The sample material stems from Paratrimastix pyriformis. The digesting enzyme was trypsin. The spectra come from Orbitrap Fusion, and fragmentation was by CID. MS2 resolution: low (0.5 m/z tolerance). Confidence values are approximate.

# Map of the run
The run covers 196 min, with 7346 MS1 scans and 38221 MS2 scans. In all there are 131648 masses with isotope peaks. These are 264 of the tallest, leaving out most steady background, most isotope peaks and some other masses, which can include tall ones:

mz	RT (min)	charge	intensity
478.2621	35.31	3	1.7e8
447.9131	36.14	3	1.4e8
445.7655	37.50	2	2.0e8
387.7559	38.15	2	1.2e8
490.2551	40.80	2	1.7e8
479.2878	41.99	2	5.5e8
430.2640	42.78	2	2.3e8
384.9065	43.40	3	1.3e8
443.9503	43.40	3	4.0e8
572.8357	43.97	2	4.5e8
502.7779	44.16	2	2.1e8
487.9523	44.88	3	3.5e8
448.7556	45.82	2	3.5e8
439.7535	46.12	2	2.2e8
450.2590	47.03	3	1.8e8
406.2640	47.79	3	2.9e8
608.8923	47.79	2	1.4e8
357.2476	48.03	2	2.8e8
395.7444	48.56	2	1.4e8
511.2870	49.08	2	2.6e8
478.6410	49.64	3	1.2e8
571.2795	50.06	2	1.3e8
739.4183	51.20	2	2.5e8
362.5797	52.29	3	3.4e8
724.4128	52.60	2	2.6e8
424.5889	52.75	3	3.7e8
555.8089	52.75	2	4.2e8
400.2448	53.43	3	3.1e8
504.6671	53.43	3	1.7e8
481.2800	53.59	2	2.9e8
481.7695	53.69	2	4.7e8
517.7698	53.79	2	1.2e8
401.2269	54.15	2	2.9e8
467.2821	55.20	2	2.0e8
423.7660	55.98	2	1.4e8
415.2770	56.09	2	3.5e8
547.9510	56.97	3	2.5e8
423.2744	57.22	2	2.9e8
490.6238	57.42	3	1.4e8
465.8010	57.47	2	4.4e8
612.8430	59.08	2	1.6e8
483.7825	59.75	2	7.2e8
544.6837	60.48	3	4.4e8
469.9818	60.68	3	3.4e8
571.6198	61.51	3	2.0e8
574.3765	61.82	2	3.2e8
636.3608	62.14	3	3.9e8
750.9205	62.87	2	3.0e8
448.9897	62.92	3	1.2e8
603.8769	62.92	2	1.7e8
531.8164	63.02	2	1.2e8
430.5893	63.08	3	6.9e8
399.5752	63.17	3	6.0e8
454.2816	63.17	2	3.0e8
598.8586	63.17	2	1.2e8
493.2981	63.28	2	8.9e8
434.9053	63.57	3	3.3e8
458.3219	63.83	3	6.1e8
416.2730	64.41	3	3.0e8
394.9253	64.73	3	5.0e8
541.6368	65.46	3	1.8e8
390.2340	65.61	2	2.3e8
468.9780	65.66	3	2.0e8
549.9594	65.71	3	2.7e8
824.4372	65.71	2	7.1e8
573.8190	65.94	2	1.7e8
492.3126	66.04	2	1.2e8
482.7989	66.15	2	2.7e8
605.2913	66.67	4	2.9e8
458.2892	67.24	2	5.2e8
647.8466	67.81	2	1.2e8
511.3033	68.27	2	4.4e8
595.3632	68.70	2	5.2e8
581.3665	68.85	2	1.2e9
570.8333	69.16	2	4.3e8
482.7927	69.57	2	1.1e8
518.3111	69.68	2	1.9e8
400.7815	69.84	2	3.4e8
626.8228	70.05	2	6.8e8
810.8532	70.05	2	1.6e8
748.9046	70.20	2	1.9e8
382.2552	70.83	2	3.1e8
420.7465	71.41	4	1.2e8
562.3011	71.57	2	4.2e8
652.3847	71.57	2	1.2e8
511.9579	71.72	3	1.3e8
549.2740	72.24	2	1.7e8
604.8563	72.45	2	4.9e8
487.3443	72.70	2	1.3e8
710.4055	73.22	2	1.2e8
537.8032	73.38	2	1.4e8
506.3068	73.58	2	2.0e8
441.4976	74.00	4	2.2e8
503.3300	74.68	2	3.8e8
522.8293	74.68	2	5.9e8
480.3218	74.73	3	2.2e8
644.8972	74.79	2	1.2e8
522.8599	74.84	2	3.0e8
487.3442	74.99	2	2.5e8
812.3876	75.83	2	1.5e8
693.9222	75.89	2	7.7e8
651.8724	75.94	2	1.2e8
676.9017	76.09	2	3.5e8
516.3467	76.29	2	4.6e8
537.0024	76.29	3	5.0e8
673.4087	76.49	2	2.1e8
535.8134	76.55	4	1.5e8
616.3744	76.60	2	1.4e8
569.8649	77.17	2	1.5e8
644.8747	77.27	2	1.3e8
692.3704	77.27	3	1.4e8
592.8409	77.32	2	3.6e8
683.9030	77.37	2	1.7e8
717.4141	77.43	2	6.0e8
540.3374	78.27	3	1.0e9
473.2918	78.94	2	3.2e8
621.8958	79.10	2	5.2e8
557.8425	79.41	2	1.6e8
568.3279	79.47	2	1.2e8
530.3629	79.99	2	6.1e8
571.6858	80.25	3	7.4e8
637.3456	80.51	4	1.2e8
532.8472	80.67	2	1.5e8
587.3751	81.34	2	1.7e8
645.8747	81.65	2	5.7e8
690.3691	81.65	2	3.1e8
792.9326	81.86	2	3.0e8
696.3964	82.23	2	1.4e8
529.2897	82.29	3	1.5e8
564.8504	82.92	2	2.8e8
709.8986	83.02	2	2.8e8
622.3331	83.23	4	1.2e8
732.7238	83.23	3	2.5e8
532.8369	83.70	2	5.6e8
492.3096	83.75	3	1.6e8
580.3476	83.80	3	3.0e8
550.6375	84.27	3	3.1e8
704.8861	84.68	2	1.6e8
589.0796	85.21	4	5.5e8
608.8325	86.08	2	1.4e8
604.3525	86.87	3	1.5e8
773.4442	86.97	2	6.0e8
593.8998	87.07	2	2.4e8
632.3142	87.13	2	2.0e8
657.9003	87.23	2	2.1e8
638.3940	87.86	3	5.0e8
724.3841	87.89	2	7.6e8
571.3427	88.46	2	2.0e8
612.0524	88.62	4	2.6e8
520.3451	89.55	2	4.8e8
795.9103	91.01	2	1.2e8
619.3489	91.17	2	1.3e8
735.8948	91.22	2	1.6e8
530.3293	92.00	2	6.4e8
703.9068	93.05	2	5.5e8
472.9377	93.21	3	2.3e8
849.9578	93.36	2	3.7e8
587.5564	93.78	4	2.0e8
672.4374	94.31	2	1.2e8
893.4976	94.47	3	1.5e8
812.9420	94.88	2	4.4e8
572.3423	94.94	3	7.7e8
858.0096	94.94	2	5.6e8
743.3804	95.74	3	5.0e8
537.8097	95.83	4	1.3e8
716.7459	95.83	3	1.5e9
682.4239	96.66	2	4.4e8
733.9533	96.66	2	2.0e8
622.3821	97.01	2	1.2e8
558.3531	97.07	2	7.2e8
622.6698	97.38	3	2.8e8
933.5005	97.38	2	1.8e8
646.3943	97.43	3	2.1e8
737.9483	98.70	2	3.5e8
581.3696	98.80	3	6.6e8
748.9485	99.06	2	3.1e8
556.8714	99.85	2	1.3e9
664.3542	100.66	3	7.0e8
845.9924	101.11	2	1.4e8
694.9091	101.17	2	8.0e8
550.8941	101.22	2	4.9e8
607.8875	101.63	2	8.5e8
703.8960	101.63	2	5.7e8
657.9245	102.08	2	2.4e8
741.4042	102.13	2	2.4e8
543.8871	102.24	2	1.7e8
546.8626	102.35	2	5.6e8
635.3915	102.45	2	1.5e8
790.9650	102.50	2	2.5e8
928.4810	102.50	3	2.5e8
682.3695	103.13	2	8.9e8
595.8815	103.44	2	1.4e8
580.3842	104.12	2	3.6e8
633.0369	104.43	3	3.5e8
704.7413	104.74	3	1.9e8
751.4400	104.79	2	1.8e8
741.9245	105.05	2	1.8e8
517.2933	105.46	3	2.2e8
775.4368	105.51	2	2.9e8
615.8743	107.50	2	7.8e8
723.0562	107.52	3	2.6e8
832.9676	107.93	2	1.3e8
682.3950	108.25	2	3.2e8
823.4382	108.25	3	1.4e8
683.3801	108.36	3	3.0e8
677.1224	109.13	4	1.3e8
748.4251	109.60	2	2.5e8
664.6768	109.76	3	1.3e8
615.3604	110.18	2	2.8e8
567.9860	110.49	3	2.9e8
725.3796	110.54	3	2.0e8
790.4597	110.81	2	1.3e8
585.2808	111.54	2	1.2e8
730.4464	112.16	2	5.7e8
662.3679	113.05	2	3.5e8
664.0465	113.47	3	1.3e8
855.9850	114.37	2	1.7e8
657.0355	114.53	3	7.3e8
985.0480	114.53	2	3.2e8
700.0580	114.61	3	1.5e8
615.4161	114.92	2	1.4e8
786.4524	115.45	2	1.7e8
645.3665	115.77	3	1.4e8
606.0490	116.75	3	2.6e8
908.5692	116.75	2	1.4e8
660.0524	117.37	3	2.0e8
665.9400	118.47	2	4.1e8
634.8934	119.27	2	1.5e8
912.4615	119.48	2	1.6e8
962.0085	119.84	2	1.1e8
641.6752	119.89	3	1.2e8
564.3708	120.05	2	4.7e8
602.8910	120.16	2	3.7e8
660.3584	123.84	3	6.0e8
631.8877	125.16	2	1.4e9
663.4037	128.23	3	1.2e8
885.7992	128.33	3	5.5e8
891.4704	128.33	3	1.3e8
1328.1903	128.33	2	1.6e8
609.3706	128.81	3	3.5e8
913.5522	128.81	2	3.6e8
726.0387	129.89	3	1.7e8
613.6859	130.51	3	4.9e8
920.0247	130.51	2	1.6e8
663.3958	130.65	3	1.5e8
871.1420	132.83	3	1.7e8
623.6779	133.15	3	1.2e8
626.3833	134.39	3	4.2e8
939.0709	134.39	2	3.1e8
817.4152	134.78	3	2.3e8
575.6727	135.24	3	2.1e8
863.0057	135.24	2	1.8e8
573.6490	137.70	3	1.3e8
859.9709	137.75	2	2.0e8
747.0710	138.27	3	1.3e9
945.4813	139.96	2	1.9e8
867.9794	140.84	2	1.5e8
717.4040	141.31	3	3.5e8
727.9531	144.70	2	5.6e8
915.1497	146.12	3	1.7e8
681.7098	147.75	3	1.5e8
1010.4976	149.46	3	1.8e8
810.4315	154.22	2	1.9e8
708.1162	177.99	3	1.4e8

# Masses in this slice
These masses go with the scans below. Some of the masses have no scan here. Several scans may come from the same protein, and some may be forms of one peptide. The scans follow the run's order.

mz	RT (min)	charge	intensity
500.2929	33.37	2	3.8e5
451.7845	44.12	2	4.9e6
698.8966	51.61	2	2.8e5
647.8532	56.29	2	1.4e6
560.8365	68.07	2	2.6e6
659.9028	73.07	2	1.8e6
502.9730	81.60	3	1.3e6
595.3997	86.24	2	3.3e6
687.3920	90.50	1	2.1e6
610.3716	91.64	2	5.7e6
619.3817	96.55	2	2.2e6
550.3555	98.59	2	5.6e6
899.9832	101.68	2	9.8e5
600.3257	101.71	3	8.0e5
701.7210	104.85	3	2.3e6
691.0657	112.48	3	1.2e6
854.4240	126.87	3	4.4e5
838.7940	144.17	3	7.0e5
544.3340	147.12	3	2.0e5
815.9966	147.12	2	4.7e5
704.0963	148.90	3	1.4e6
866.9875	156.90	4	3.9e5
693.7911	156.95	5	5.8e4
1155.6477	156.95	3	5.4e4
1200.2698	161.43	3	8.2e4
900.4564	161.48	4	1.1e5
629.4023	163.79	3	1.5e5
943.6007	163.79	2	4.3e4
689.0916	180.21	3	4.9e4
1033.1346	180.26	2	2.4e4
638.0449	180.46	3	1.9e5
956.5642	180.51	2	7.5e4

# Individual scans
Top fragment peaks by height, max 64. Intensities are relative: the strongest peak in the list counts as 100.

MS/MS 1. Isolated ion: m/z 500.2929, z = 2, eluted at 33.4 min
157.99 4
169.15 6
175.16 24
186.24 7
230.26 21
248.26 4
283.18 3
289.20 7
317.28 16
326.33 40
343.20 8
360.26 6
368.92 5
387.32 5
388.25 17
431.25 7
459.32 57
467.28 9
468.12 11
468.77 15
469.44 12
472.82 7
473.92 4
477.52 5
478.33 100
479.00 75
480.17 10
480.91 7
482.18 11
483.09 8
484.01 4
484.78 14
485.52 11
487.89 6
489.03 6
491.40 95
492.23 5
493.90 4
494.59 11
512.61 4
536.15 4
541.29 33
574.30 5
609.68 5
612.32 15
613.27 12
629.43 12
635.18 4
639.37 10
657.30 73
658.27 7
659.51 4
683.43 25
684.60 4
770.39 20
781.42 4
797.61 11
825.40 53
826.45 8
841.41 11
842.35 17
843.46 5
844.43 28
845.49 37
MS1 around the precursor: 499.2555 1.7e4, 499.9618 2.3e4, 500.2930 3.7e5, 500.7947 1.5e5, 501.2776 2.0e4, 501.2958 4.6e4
Call: (+229.16)-SAAPTPAR, moderate, 70%; else another sequence or form, very low, 30%
Protein: Nuclear RNA export factor (PAPYR_4148, A0ABQ8UQD8), if the peptide is right
Peaks accounted for:
  175.16 y1
  289.20 a1
  317.28 b1
  343.20 y3
  360.26 a2
  388.25 b2
  431.25 a3
  459.32 b3
  491.40 p-H2O 2+
  541.29 y5
  612.32 y6
  629.43 a5
  639.37 b5-H2O
  657.30 b5
  658.27 b5 13C
  683.43 y7
  684.60 y7 13C
  825.40 b7
  826.45 b7 13C

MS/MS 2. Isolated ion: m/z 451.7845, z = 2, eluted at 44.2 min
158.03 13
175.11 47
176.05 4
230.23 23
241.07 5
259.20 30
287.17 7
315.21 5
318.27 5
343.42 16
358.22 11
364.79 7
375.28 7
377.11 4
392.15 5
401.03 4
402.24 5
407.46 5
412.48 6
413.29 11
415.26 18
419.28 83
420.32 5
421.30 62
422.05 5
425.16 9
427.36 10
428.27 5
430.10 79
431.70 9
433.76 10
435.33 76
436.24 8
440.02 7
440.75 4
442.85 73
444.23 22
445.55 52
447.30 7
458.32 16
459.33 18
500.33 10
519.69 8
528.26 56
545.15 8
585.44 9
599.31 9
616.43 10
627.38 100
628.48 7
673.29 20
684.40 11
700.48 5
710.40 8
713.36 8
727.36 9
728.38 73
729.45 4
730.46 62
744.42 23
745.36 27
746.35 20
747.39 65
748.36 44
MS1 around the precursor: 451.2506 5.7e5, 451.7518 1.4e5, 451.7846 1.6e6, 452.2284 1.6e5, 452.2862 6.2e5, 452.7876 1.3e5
Call: (+229.16)-GAGIVTR, very high, 98%
Protein: Dynamin-related protein (PAPYR_10702, A0ABQ8U805)
Peaks accounted for:
  158.03 y1-NH3
  175.11 y1
  259.20 a1
  287.17 b1
  358.22 b2
  375.28 y3
  415.26 b3
  442.85 p-H2O 2+
  500.33 a4
  528.26 b4
  616.43 y6
  627.38 b5
  628.48 b5 13C
  700.48 a6
  710.40 b6-H2O
  728.38 b6
  729.45 b6 13C

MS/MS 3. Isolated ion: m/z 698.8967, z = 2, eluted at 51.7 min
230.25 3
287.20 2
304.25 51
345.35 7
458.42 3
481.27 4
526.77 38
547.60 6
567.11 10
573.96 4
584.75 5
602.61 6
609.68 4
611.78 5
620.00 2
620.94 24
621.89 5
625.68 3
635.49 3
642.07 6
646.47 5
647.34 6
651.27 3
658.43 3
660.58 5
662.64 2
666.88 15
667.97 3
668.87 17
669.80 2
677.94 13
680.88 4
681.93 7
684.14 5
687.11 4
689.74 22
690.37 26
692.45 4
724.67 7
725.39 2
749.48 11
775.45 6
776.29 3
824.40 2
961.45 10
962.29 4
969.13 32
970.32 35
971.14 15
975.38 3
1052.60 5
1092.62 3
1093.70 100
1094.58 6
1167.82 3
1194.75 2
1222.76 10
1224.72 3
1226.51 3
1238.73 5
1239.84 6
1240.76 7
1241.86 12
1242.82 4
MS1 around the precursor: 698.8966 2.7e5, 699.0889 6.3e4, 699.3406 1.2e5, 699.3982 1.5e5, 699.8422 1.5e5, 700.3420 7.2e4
Call: (+229.16)-DLYK(+229.16)DER, very low, 30%; else another sequence or form, moderate, 70%
Protein: Dynamin-related protein (PAPYR_10702, A0ABQ8U805), if the peptide is right
Peaks accounted for:
  287.20 y2-NH3
  304.25 y2
  345.35 b1
  458.42 b2
  526.77 y6 2+
  689.74 p-H2O 2+
  1052.60 y6
  1093.70 b5
  1094.58 b5 13C
  1194.75 a6
  1222.76 b6

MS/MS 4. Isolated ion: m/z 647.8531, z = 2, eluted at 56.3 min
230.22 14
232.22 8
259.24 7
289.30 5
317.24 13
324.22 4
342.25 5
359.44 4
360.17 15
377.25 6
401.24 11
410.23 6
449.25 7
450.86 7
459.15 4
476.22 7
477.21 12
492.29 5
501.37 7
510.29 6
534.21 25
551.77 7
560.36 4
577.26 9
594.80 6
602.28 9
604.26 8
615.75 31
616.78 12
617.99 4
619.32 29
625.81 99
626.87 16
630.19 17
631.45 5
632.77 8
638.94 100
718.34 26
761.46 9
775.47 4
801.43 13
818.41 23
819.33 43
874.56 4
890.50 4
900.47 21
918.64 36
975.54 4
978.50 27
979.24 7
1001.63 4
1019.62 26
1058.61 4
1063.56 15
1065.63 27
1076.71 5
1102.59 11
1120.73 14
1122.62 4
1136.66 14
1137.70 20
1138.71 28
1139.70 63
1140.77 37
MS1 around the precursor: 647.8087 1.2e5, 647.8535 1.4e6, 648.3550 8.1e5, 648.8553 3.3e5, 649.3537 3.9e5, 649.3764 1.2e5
Call: (+229.16)-SC(+57.02)GIATVTTR, very high, 99%
Protein: CCR4-NOT transcription complex subunit 1 (PAPYR_2662, A0ABQ8UNT2)
Peaks accounted for:
  259.24 y2-NH3
  317.24 b1
  360.17 y3-NH3
  377.25 y3
  449.25 a2
  476.22 y4
  477.21 b2
  534.21 b3
  560.36 y5-NH3
  577.26 y5
  619.32 a4
  631.45 y6-NH3
  638.94 p-H2O 2+
  718.34 b5
  761.46 y7
  801.43 b6-H2O or y8-NH3
  818.41 y8
  819.33 b6
  890.50 a7
  900.47 b7-H2O
  918.64 b7
  978.50 y9
  1001.63 b8-H2O
  1019.62 b8
  1102.59 b9-H2O
  1120.73 b9

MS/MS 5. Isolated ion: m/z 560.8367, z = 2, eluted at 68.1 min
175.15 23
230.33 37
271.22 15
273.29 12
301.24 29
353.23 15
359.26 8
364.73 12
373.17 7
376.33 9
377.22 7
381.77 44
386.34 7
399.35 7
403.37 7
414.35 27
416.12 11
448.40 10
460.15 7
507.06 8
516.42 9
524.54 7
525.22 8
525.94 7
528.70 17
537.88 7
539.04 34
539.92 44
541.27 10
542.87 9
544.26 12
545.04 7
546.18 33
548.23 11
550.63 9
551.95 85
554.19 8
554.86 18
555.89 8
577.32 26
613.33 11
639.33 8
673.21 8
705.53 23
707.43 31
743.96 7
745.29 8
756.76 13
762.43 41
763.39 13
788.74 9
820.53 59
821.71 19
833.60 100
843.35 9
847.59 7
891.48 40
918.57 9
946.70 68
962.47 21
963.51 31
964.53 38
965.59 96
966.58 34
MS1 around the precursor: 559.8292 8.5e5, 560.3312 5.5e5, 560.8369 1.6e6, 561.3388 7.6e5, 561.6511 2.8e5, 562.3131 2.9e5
Call: (+229.16)-ALYQGAIR, very high, 98%
Protein: CCR4-NOT transcription complex subunit 1 (PAPYR_2662, A0ABQ8UNT2)
Peaks accounted for:
  175.15 y1
  271.22 y2-NH3
  273.29 a1
  301.24 b1
  359.26 y3
  386.34 a2
  399.35 y4-NH3
  414.35 b2
  544.26 y5
  551.95 p-H2O 2+
  577.32 b3
  705.53 b4
  707.43 y6
  762.43 b5
  763.39 b5 13C
  820.53 y7
  821.71 y7 13C
  833.60 b6
  918.57 a7
  946.70 b7

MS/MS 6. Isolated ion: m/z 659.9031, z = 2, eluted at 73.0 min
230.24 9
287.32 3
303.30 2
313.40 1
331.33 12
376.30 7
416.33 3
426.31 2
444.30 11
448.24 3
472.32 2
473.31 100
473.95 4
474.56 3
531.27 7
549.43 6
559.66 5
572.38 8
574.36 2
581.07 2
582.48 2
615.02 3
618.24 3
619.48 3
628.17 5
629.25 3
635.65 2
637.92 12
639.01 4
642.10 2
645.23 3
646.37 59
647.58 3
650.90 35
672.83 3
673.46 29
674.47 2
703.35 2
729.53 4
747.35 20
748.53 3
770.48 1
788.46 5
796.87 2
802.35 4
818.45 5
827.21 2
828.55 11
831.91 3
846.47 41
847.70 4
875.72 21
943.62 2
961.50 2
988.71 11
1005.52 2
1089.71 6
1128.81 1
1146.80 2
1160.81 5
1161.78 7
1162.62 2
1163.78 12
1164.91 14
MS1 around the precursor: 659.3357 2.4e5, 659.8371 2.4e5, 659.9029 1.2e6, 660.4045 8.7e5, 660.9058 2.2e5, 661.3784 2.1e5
Call: (+229.16)-TISDTVPK(+229.16), very high, 99%
Protein: Dynamin-related protein (PAPYR_10702, A0ABQ8U805)
Peaks accounted for:
  303.30 a1
  331.33 b1
  376.30 y1
  416.33 a2
  426.31 b2-H2O
  444.30 b2
  473.31 y2
  531.27 b3
  572.38 y3
  646.37 b4
  650.90 p-H2O 2+
  673.46 y4
  674.47 y4 13C
  729.53 b5-H2O
  747.35 b5
  748.53 b5 13C
  770.48 y5-H2O
  788.46 y5
  818.45 a6
  828.55 b6-H2O
  846.47 b6
  943.62 b7
  988.71 y7

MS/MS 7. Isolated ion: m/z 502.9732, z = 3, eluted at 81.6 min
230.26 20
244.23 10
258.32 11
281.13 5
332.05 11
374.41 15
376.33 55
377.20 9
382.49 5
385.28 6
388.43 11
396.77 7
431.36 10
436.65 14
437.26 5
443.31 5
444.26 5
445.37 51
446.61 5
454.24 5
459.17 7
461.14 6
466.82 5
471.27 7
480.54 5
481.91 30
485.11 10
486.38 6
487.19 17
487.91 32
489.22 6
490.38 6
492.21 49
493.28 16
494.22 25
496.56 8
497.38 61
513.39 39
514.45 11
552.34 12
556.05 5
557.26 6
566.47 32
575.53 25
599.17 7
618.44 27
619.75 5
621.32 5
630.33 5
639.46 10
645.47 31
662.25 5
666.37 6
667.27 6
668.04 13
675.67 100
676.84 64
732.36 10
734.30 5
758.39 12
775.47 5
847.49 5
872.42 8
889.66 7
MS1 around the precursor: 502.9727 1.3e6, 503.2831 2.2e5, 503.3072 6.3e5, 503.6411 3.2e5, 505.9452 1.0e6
Call: (+229.16)-REFLNLEK(+229.16), high, 95%
Protein: CCR4-NOT transcription complex subunit 1 (PAPYR_2662, A0ABQ8UNT2)
Peaks accounted for:
  258.32 b2 2+
  332.05 b3 2+
  376.33 y1
  377.20 y1 13C
  388.43 b4 2+
  445.37 b5 2+
  487.19 a2 or y2-H2O
  552.34 y7-H2O 2+
  566.47 b7 2+
  618.44 y3
  662.25 b3
  732.36 y4
  775.47 b4
  889.66 b5

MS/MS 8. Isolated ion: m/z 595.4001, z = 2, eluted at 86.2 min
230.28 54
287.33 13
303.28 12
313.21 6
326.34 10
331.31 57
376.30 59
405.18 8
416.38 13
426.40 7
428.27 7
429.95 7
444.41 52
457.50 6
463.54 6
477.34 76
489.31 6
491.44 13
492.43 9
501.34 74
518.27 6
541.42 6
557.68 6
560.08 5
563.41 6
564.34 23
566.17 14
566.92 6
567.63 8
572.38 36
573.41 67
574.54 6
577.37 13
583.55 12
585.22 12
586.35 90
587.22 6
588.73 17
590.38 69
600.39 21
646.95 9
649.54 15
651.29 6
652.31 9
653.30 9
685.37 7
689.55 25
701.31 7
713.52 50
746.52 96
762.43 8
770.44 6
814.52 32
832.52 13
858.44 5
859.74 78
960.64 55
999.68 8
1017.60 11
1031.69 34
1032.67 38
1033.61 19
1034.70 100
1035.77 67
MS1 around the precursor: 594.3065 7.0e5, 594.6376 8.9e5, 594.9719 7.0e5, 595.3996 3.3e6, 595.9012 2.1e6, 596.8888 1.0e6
Call: (+229.16)-TLGVITK(+229.16), moderate, 80%; else (+229.16)-TLGVLTK(+229.16), very low, 15%
These differ only by I and L, which have the same mass.
Protein: Dynamin-related protein (PAPYR_10702, A0ABQ8U805)
Peaks accounted for (top candidate):
  303.28 a1
  331.31 b1
  376.30 y1
  416.38 a2
  426.40 b2-H2O
  444.41 b2
  477.34 y2
  501.34 b3
  573.41 y3-NH3
  574.54 y3-NH3 13C
  586.35 p-H2O 2+
  590.38 y3
  600.39 b4
  689.55 y4
  713.52 b5
  746.52 y5
  814.52 b6
  859.74 y6

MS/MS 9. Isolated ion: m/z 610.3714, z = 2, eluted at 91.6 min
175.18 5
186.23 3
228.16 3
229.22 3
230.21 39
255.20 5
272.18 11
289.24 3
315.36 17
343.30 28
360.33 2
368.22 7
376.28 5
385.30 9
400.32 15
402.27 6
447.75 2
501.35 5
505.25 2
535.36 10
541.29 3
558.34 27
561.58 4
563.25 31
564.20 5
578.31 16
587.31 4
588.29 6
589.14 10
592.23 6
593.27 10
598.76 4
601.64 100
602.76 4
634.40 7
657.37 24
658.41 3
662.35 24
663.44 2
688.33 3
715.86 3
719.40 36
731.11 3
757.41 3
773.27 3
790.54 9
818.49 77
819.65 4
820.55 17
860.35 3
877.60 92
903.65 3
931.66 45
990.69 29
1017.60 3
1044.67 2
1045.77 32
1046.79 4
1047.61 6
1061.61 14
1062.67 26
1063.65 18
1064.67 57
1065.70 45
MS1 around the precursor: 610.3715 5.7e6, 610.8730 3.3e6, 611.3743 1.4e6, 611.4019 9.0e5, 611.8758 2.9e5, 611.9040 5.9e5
Call: (+229.16)-LGYVGVINR, very high, 99%
Protein: Dynamin-related protein (PAPYR_10702, A0ABQ8U805)
Peaks accounted for:
  175.18 y1
  272.18 y2-NH3
  289.24 y2
  315.36 a1
  343.30 b1
  385.30 y3-NH3
  400.32 b2
  402.27 y3
  501.35 y4
  535.36 a3
  541.29 y5-NH3
  558.34 y5
  563.25 b3
  564.20 b3 13C
  601.64 p-H2O 2+
  634.40 a4
  657.37 y6
  658.41 y6 13C
  662.35 b4
  663.44 b4 13C
  719.40 b5
  790.54 a6
  818.49 b6
  819.65 b6 13C
  820.55 y7
  877.60 y8
  903.65 a7
  931.66 b7
  1045.77 b8
  1046.79 b8 13C

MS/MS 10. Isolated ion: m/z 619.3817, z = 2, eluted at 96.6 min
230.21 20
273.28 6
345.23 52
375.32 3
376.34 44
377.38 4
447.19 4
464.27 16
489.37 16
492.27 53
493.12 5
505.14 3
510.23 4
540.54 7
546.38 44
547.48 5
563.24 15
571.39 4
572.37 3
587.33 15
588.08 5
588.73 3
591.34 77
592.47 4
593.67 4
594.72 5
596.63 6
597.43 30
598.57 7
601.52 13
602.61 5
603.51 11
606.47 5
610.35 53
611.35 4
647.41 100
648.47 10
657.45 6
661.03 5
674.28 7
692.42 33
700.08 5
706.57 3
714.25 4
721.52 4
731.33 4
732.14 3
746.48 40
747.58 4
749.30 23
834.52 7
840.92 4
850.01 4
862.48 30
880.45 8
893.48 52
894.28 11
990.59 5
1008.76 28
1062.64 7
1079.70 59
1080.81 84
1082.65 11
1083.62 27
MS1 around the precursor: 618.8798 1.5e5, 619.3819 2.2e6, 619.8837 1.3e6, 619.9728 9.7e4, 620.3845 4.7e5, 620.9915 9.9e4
Call: (+229.16)-DFVTGLK(+229.16), very high, 99%
Protein: Multidrug resistance-associated protein (PAPYR_4685, A0ABQ8ULP3)
Peaks accounted for:
  345.23 b1
  376.34 y1
  377.38 y1 13C
  464.27 a2
  489.37 y2
  492.27 b2
  493.12 b2 13C
  546.38 y3
  547.48 y3 13C
  563.24 a3
  591.34 b3
  592.47 b3 13C
  610.35 p-H2O 2+
  647.41 y4
  648.47 y4 13C
  674.28 b4-H2O
  692.42 b4
  731.33 b5-H2O
  746.48 y5
  747.58 y5 13C
  749.30 b5
  834.52 a6
  862.48 b6
  893.48 y6

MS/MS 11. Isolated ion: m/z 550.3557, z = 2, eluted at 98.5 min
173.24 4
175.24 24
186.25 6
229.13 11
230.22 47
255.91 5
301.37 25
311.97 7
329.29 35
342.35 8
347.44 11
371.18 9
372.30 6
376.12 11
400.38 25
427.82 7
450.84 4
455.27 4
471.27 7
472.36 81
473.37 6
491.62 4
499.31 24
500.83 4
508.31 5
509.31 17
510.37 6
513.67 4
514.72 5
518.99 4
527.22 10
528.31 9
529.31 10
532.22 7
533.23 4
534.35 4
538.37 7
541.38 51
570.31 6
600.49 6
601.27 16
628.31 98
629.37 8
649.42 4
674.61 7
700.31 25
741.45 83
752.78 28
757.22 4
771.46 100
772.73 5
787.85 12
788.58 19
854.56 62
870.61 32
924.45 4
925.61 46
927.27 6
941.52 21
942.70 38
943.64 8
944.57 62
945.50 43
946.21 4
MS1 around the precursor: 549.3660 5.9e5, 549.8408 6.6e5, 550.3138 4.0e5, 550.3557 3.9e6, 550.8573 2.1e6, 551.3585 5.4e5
Call: (+229.16)-VAVELLAR, very high, 99%
Protein: Dynamin-related protein (PAPYR_10702, A0ABQ8U805)
Peaks accounted for:
  175.24 y1
  229.13 y2-NH3
  301.37 y5 2+ or a1
  329.29 b1
  400.38 b2
  455.27 y4-NH3
  471.27 a3
  472.36 y4
  473.37 y4 13C
  499.31 b3
  541.38 p-H2O 2+
  600.49 a4
  601.27 y5
  628.31 b4
  629.37 b4 13C
  700.31 y6
  741.45 b5
  771.46 y7
  854.56 b6
  925.61 b7

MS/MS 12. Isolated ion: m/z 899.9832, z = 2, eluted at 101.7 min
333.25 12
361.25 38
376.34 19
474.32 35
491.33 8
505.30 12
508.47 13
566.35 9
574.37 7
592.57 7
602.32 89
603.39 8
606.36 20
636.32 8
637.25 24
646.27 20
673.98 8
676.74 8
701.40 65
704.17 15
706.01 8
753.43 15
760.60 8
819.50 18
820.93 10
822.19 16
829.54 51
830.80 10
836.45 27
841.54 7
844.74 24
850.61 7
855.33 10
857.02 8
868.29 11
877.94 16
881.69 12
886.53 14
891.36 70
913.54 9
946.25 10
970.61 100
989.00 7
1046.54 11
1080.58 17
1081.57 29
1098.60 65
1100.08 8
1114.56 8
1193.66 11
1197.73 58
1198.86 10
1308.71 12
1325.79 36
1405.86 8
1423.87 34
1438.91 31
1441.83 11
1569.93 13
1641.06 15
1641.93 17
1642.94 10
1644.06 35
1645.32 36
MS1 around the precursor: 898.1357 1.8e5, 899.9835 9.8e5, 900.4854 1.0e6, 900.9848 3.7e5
Call: (+229.16)-MLQVQGC(+57.02)FTEK(+229.16), very high, 99%
Protein: Nuclear RNA export factor (PAPYR_4148, A0ABQ8UQD8)
Peaks accounted for:
  333.25 a1
  361.25 b1
  376.34 y1
  474.32 b2
  505.30 y2
  574.37 a3
  602.32 b3
  603.39 b3 13C
  606.36 y3
  701.40 b4
  753.43 y4
  829.54 b5
  886.53 b6
  891.36 p-H2O 2+
  913.54 y5
  970.61 y6
  1046.54 b7
  1080.58 y7-H2O
  1081.57 y7-NH3
  1098.60 y7
  1193.66 b8
  1197.73 y8
  1198.86 y8 13C
  1308.71 y9-NH3
  1325.79 y9
  1405.86 b10-H2O
  1423.87 b10
  1438.91 y10

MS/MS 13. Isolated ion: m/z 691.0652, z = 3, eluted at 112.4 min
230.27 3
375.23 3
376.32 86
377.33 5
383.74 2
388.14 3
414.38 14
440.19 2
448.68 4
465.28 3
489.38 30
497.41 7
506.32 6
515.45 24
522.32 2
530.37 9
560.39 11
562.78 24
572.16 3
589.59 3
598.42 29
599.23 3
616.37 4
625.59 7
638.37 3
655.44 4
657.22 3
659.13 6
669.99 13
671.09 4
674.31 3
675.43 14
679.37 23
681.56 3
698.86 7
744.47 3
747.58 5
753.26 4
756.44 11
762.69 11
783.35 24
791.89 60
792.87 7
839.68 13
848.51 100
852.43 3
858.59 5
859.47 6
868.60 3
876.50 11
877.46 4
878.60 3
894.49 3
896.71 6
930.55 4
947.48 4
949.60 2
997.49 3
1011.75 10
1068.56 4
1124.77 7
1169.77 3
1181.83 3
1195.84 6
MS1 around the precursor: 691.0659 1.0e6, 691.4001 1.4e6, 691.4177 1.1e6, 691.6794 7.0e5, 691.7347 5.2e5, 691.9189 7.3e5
Call: (+229.16)-AITPGNIDLANSDAIK(+229.16), very high, 99%
Protein: Dynamin-related protein (PAPYR_10702, A0ABQ8U805)
Peaks accounted for:
  376.32 y1
  377.33 y1 13C
  414.38 b2
  489.38 y2
  506.32 b8 2+
  515.45 b3
  560.39 y3
  562.78 b9 2+
  598.42 b10 2+
  655.44 b11 2+
  675.43 y4
  744.47 y5-H2O
  756.44 b13 2+
  762.69 y5
  783.35 b6 or b14-H2O 2+
  791.89 b14 2+
  839.68 b15-H2O 2+
  848.51 b15 2+
  858.59 y6-H2O
  876.50 y6
  877.46 y6 13C
  896.71 b7
  930.55 y7-NH3
  947.48 y7
  1011.75 b8
  1124.77 b9
  1195.84 b10

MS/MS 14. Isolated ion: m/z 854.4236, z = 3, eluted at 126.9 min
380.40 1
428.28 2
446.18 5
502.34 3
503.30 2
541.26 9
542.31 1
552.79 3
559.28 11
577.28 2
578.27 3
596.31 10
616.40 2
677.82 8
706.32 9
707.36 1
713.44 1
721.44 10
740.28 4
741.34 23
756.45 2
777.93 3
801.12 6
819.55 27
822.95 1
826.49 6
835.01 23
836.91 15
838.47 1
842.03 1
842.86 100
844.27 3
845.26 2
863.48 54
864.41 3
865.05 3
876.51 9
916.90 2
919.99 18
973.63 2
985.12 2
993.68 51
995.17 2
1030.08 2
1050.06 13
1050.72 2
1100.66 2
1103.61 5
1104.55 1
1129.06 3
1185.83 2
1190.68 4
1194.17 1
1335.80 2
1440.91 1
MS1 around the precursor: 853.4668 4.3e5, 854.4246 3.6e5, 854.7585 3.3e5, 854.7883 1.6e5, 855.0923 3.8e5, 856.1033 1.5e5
Call: (+229.16)-LGQLDPC(+57.02)DSMNDQEILTQVR, low, 60%; else another sequence or form, low, 40%
Protein: Dynamin-related protein (PAPYR_10702, A0ABQ8U805), if the peptide is right
Peaks accounted for:
  756.45 b5

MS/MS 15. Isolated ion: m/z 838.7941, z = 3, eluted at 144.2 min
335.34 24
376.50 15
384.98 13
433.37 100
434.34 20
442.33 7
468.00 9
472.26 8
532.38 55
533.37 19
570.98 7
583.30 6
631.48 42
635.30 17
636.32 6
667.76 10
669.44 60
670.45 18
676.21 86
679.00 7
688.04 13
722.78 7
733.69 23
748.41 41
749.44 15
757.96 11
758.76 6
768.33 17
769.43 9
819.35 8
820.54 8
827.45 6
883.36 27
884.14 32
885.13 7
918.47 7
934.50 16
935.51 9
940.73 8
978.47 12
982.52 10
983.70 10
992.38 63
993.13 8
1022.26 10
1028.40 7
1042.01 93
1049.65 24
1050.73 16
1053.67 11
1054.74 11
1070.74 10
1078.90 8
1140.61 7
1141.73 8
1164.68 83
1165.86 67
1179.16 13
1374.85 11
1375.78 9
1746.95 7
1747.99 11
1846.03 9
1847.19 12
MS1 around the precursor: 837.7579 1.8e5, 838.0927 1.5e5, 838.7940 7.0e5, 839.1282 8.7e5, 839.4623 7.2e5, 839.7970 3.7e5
Call: (+229.16)-EIYLWDDPLSAVDVHVGK(+229.16), very high, 99%
Protein: Multidrug resistance-associated protein (PAPYR_4685, A0ABQ8ULP3)
Peaks accounted for:
  335.34 y4 2+
  376.50 y1
  384.98 y5 2+
  433.37 y2
  434.34 y2 13C
  442.33 y6 2+
  468.00 b5 2+
  472.26 b2
  532.38 y3
  533.37 y3 13C
  570.98 y9 2+
  631.48 b8 2+
  635.30 b3
  636.32 b3 13C
  669.44 y4
  670.45 y4 13C
  676.21 y11 2+
  679.00 b9-H2O 2+
  688.04 b9 2+
  733.69 y12 2+
  748.41 b4
  749.44 b4 13C
  757.96 b11-H2O 2+
  768.33 y5
  769.43 y5 13C
  883.36 y6
  884.14 y14 2+
  934.50 b5
  935.51 b5 13C
  940.73 y15 2+
  982.52 y7
  992.38 b15 2+
  1022.26 y16 2+
  1042.01 b16 2+
  1049.65 b6
  1050.73 b6 13C
  1053.67 y8
  1078.90 y17 2+
  1140.61 y9
  1164.68 b7
  1165.86 b7 13C
  1374.85 b9
  1375.78 b9 13C
  1746.95 b13
  1846.03 b14
  1847.19 b14 13C

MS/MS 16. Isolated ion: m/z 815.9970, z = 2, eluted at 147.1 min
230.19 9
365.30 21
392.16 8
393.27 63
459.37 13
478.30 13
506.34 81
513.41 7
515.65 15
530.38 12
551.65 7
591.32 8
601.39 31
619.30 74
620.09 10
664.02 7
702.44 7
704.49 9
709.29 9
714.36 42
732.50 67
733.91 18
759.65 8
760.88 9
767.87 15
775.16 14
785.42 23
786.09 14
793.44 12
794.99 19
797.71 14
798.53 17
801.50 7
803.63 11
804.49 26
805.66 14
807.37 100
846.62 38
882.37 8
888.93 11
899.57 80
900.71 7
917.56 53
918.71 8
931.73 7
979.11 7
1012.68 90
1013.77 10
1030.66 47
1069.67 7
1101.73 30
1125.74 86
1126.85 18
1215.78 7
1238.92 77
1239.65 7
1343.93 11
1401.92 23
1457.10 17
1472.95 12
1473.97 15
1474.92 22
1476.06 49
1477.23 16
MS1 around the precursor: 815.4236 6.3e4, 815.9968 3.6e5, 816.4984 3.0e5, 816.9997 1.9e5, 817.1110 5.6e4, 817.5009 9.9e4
Call: (+229.16)-YLLLNAIANQLR, very high, 99%
Protein: CCR4-NOT transcription complex subunit 1 (PAPYR_2662, A0ABQ8UNT2)
Peaks accounted for:
  365.30 a1
  393.27 b1
  478.30 a2
  506.34 b2
  513.41 y4-NH3
  530.38 y4
  591.32 a3
  601.39 y5
  619.30 b3
  704.49 a4
  714.36 y6
  732.50 b4
  785.42 y7
  807.37 p-H2O 2+
  846.62 b5
  882.37 y8-NH3
  899.57 y8
  917.56 b6
  918.71 b6 13C
  1012.68 y9
  1013.77 y9 13C
  1030.66 b7
  1101.73 b8
  1125.74 y10
  1126.85 y10 13C
  1215.78 b9
  1238.92 y11
  1343.93 b10

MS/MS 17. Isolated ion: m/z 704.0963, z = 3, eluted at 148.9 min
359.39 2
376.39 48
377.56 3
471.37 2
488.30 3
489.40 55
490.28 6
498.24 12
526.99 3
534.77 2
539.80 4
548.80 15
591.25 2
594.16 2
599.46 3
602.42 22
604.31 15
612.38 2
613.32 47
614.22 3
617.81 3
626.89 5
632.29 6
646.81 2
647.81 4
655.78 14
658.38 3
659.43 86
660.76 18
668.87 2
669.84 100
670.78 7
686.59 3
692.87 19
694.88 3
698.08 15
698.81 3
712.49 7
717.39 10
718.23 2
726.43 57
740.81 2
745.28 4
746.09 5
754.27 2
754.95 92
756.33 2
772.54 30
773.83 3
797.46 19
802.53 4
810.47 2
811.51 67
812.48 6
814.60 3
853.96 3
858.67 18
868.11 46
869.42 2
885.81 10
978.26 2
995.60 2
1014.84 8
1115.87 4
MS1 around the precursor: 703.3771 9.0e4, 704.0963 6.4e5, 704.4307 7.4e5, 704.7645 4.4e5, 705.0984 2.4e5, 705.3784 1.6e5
Call: (+229.16)-C(+57.02)LELIHTELLGLLK(+229.16), very high, 99%
Protein: Dynamin-related protein (PAPYR_10702, A0ABQ8U805)
Peaks accounted for:
  376.39 y1
  377.56 y1 13C
  471.37 y2-H2O
  489.40 y2
  490.28 y2 13C
  498.24 b6 2+
  548.80 b7 2+
  602.42 y3
  604.31 a3 or b8-H2O 2+
  613.32 b8 2+
  626.89 y9 2+
  632.29 b3
  659.43 y4
  669.84 b9 2+
  698.08 p-H2O 3+
  717.39 a4 or b10-H2O 2+
  726.43 b10 2+
  754.95 b11 2+
  772.54 y5
  811.51 b12 2+
  858.67 b5
  868.11 b13 2+
  885.81 y6
  995.60 b6
  1014.84 y7
  1115.87 y8

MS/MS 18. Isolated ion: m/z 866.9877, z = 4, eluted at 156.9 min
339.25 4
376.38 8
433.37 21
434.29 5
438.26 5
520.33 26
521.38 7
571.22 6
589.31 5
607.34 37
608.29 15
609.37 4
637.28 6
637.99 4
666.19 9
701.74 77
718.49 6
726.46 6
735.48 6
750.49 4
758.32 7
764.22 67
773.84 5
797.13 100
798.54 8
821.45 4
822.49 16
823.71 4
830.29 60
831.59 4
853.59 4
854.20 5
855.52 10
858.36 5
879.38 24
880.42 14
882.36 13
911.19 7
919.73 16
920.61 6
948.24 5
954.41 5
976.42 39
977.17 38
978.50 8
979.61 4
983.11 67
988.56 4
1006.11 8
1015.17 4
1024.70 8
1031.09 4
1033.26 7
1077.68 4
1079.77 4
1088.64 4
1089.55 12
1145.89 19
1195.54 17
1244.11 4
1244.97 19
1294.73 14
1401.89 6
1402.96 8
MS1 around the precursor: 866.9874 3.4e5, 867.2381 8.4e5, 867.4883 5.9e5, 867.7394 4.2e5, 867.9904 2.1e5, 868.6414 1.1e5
Call: (+229.16)-LMTVFHTVDGAPPIELPQIVVVGSQSSGK(+229.16), very high, 99%
Protein: Dynamin-related protein (PAPYR_10702, A0ABQ8U805)
Peaks accounted for:
  376.38 y1
  433.37 y2
  434.29 y2 13C
  520.33 y3
  521.38 y3 13C
  607.34 y4
  608.29 y4 13C
  666.19 b10 2+
  701.74 b11 2+
  718.49 y5-NH3
  735.48 y5
  798.54 b13 2+
  821.45 b5
  822.49 y6
  879.38 y7
  880.42 y7 13C
  882.36 y24 3+
  919.73 b15 2+
  976.42 b16 2+
  978.50 y8
  979.61 y8 13C
  1024.70 b17 2+
  1077.68 y9
  1088.64 b18 2+
  1244.11 b21 2+

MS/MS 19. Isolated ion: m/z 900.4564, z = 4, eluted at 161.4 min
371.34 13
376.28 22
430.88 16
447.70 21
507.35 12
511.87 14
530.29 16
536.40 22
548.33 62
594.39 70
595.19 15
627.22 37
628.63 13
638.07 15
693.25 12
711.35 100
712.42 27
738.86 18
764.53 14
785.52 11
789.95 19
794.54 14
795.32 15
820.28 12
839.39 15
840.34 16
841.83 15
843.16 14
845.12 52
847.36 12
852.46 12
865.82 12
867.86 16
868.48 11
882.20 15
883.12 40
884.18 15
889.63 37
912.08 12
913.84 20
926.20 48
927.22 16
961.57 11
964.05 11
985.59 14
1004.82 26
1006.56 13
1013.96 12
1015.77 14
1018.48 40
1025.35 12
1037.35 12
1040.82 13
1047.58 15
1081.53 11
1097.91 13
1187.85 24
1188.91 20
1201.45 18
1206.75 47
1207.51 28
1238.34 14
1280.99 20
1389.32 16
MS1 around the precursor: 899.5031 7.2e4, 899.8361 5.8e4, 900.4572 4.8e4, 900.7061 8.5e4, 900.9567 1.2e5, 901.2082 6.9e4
Call: (+229.16)-LVANPSTQFPADVEQEANETFQELYN(+0.98)GK(+229.16), high, 90%
Protein: CCR4-NOT transcription complex subunit 1 (PAPYR_2662, A0ABQ8UNT2)
Peaks accounted for:
  376.28 y1
  530.29 y3-H2O
  548.33 y3
  594.39 b9 2+
  711.35 y4
  712.42 y4 13C
  1013.96 b17 2+
  1015.77 y15 2+
  1081.53 y7
  1206.75 y19 2+

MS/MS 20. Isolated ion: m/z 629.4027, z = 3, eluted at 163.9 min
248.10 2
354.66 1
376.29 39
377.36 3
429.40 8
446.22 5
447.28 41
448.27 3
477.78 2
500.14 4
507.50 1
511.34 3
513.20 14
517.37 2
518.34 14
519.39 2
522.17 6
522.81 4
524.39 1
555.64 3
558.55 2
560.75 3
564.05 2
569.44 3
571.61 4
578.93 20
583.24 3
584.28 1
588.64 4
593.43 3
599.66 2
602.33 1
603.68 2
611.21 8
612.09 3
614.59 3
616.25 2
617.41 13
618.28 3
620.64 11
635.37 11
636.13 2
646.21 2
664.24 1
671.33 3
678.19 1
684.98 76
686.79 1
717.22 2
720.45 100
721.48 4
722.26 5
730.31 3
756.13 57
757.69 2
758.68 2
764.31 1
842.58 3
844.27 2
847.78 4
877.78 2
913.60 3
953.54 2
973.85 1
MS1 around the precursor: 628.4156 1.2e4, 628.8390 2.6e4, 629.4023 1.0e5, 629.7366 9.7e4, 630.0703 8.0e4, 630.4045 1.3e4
Call: (+229.16)-LQMVGITALLVAAK(+229.16), very high, 99%
Protein: G2/mitotic-specific cyclin-B (PAPYR_4043, A0ABQ8UNB7)
Peaks accounted for:
  376.29 y1
  377.36 y1 13C
  447.28 y2
  448.27 y2 13C
  513.20 b8-H2O 2+
  518.34 y3
  519.39 y3 13C
  578.93 b9 2+
  593.43 y10 2+
  617.41 y4
  618.28 y4 13C
  635.37 b10 2+
  684.98 b11 2+
  720.45 b12 2+
  756.13 b13 2+

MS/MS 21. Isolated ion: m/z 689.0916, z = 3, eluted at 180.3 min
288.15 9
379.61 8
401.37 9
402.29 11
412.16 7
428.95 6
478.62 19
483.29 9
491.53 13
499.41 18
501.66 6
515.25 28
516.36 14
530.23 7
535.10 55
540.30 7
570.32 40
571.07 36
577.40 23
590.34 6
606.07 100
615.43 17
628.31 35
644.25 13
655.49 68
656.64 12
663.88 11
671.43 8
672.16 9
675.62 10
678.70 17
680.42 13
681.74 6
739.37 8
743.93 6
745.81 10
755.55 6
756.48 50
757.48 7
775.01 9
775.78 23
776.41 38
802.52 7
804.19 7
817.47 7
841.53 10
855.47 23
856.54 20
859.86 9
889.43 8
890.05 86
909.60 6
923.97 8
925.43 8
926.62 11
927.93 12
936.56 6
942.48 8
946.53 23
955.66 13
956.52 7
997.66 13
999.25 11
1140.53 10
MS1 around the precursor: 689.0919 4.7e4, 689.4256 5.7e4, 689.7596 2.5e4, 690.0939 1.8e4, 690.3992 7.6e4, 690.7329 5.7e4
Call: (+229.16)-ILLDGVDIAAVQLNLLR, high, 90%
Protein: Multidrug resistance-associated protein (PAPYR_4685, A0ABQ8ULP3)
Peaks accounted for:
  288.15 y2
  401.37 y3
  499.41 y9 2+
  515.25 y4
  535.10 b8 2+
  570.32 b9 2+
  606.07 b10 2+
  628.31 y5
  655.49 b11 2+
  739.37 y6-NH3
  756.48 y6
  757.48 y6 13C
  776.41 b13 2+
  855.47 y7
  889.43 b15 2+
  909.60 y8-NH3
  926.62 y8
  946.53 b16 2+
  955.66 b7
  956.52 b7 13C
  997.66 y9

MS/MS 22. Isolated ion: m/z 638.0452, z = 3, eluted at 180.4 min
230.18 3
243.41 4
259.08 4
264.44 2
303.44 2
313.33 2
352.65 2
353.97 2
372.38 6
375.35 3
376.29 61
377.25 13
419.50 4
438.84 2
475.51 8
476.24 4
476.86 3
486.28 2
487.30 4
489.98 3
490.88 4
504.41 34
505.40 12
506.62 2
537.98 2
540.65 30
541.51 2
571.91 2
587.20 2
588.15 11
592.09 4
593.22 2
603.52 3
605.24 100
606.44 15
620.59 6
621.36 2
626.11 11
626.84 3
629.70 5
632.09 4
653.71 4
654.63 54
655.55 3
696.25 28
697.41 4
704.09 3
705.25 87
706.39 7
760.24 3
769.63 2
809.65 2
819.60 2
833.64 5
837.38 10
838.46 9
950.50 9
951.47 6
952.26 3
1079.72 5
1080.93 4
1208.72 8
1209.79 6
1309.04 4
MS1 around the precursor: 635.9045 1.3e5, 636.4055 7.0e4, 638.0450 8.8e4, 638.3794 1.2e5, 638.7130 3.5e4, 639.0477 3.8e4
Call: (+229.16)-LFFSILEEVTQK(+229.16), very high, 99%
Protein: Nuclear RNA export factor (PAPYR_4148, A0ABQ8UQD8)
Peaks accounted for:
  376.29 y1
  377.25 y1 13C
  486.28 y2-H2O
  487.30 y2-NH3
  504.41 y2
  505.40 y2 13C
  540.65 b7 2+
  605.24 y3 or b8 2+
  654.63 b9 2+
  705.25 b10 2+
  833.64 y5
  837.38 b5
  950.50 b6
  951.47 b6 13C
  1079.72 b7
  1208.72 b8
  1209.79 b8 13C

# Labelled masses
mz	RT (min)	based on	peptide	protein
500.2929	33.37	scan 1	(+229.16)-SAAPTPAR (uncertain)	Nuclear RNA export factor (A0ABQ8UQD8), if the peptide is right
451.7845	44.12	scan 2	(+229.16)-GAGIVTR	Dynamin-related protein (A0ABQ8U805)
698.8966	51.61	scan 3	(+229.16)-DLYK(+229.16)DER (only a guess)	Dynamin-related protein (A0ABQ8U805), if the peptide is right
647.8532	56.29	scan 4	(+229.16)-SC(+57.02)GIATVTTR	CCR4-NOT transcription complex subunit 1 (A0ABQ8UNT2)
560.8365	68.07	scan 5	(+229.16)-ALYQGAIR	CCR4-NOT transcription complex subunit 1 (A0ABQ8UNT2)
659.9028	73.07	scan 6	(+229.16)-TISDTVPK(+229.16)	Dynamin-related protein (A0ABQ8U805)
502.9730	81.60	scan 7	(+229.16)-REFLNLEK(+229.16)	CCR4-NOT transcription complex subunit 1 (A0ABQ8UNT2)
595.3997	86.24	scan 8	(+229.16)-TLGVITK(+229.16) (I or L uncertain)	Dynamin-related protein (A0ABQ8U805)
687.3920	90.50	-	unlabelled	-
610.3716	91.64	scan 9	(+229.16)-LGYVGVINR	Dynamin-related protein (A0ABQ8U805)
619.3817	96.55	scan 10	(+229.16)-DFVTGLK(+229.16)	Multidrug resistance-associated protein (A0ABQ8ULP3)
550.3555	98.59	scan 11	(+229.16)-VAVELLAR	Dynamin-related protein (A0ABQ8U805)
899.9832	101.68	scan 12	(+229.16)-MLQVQGC(+57.02)FTEK(+229.16)	Nuclear RNA export factor (A0ABQ8UQD8)
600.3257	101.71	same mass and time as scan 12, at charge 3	(+229.16)-MLQVQGC(+57.02)FTEK(+229.16)	Nuclear RNA export factor (A0ABQ8UQD8)
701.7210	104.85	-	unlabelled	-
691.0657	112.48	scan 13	(+229.16)-AITPGNIDLANSDAIK(+229.16)	Dynamin-related protein (A0ABQ8U805)
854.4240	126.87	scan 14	(+229.16)-LGQLDPC(+57.02)DSMNDQEILTQVR (uncertain)	Dynamin-related protein (A0ABQ8U805), if the peptide is right
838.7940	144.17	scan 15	(+229.16)-EIYLWDDPLSAVDVHVGK(+229.16)	Multidrug resistance-associated protein (A0ABQ8ULP3)
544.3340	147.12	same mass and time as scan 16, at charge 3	(+229.16)-YLLLNAIANQLR	CCR4-NOT transcription complex subunit 1 (A0ABQ8UNT2)
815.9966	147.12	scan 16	(+229.16)-YLLLNAIANQLR	CCR4-NOT transcription complex subunit 1 (A0ABQ8UNT2)
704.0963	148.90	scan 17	(+229.16)-C(+57.02)LELIHTELLGLLK(+229.16)	Dynamin-related protein (A0ABQ8U805)
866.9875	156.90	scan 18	(+229.16)-LMTVFHTVDGAPPIELPQIVVVGSQSSGK(+229.16)	Dynamin-related protein (A0ABQ8U805)
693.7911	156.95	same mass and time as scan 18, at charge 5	(+229.16)-LMTVFHTVDGAPPIELPQIVVVGSQSSGK(+229.16)	Dynamin-related protein (A0ABQ8U805)
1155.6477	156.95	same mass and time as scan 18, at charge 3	(+229.16)-LMTVFHTVDGAPPIELPQIVVVGSQSSGK(+229.16)	Dynamin-related protein (A0ABQ8U805)
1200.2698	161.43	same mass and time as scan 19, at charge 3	(+229.16)-LVANPSTQFPADVEQEANETFQELYN(+0.98)GK(+229.16)	CCR4-NOT transcription complex subunit 1 (A0ABQ8UNT2)
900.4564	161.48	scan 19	(+229.16)-LVANPSTQFPADVEQEANETFQELYN(+0.98)GK(+229.16)	CCR4-NOT transcription complex subunit 1 (A0ABQ8UNT2)
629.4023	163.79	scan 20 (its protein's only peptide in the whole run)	(+229.16)-LQMVGITALLVAAK(+229.16)	G2/mitotic-specific cyclin-B (A0ABQ8UNB7) (rests on one peptide)
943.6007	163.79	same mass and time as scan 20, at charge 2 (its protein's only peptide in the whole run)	(+229.16)-LQMVGITALLVAAK(+229.16)	G2/mitotic-specific cyclin-B (A0ABQ8UNB7) (rests on one peptide)
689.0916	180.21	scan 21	(+229.16)-ILLDGVDIAAVQLNLLR	Multidrug resistance-associated protein (A0ABQ8ULP3)
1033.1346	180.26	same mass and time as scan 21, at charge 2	(+229.16)-ILLDGVDIAAVQLNLLR	Multidrug resistance-associated protein (A0ABQ8ULP3)
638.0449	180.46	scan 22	(+229.16)-LFFSILEEVTQK(+229.16)	Nuclear RNA export factor (A0ABQ8UQD8)
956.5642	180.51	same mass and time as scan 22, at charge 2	(+229.16)-LFFSILEEVTQK(+229.16)	Nuclear RNA export factor (A0ABQ8UQD8)

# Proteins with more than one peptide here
- Scans 2, 6, 8, 9, 11, 13, 17 and 18: 8 peptides of Dynamin-related protein (PAPYR_10702, A0ABQ8U805). These scans cover residues 13-41, 57-63, 176-191, 203-209, 232-240, 474-487, 507-514 and 651-658 of its 805 residues. Scans 3 and 14 may belong here too.
- Scans 4, 5, 7, 16 and 19: 5 peptides of CCR4-NOT transcription complex subunit 1 (PAPYR_2662, A0ABQ8UNT2). These scans cover residues 748-755, 852-879, 1516-1525, 2302-2309 and 2506-2517 of its 2720 residues.
- Scans 10, 15 and 21: 3 peptides of Multidrug resistance-associated protein (PAPYR_4685, A0ABQ8ULP3). These scans cover residues 865-882, 1414-1430 and 1473-1479 of its 1648 residues.
- Scans 12 and 22: 2 peptides of Nuclear RNA export factor (PAPYR_4148, A0ABQ8UQD8). These scans cover residues 424-435 and 656-666 of its 838 residues. Scan 1 may belong here too.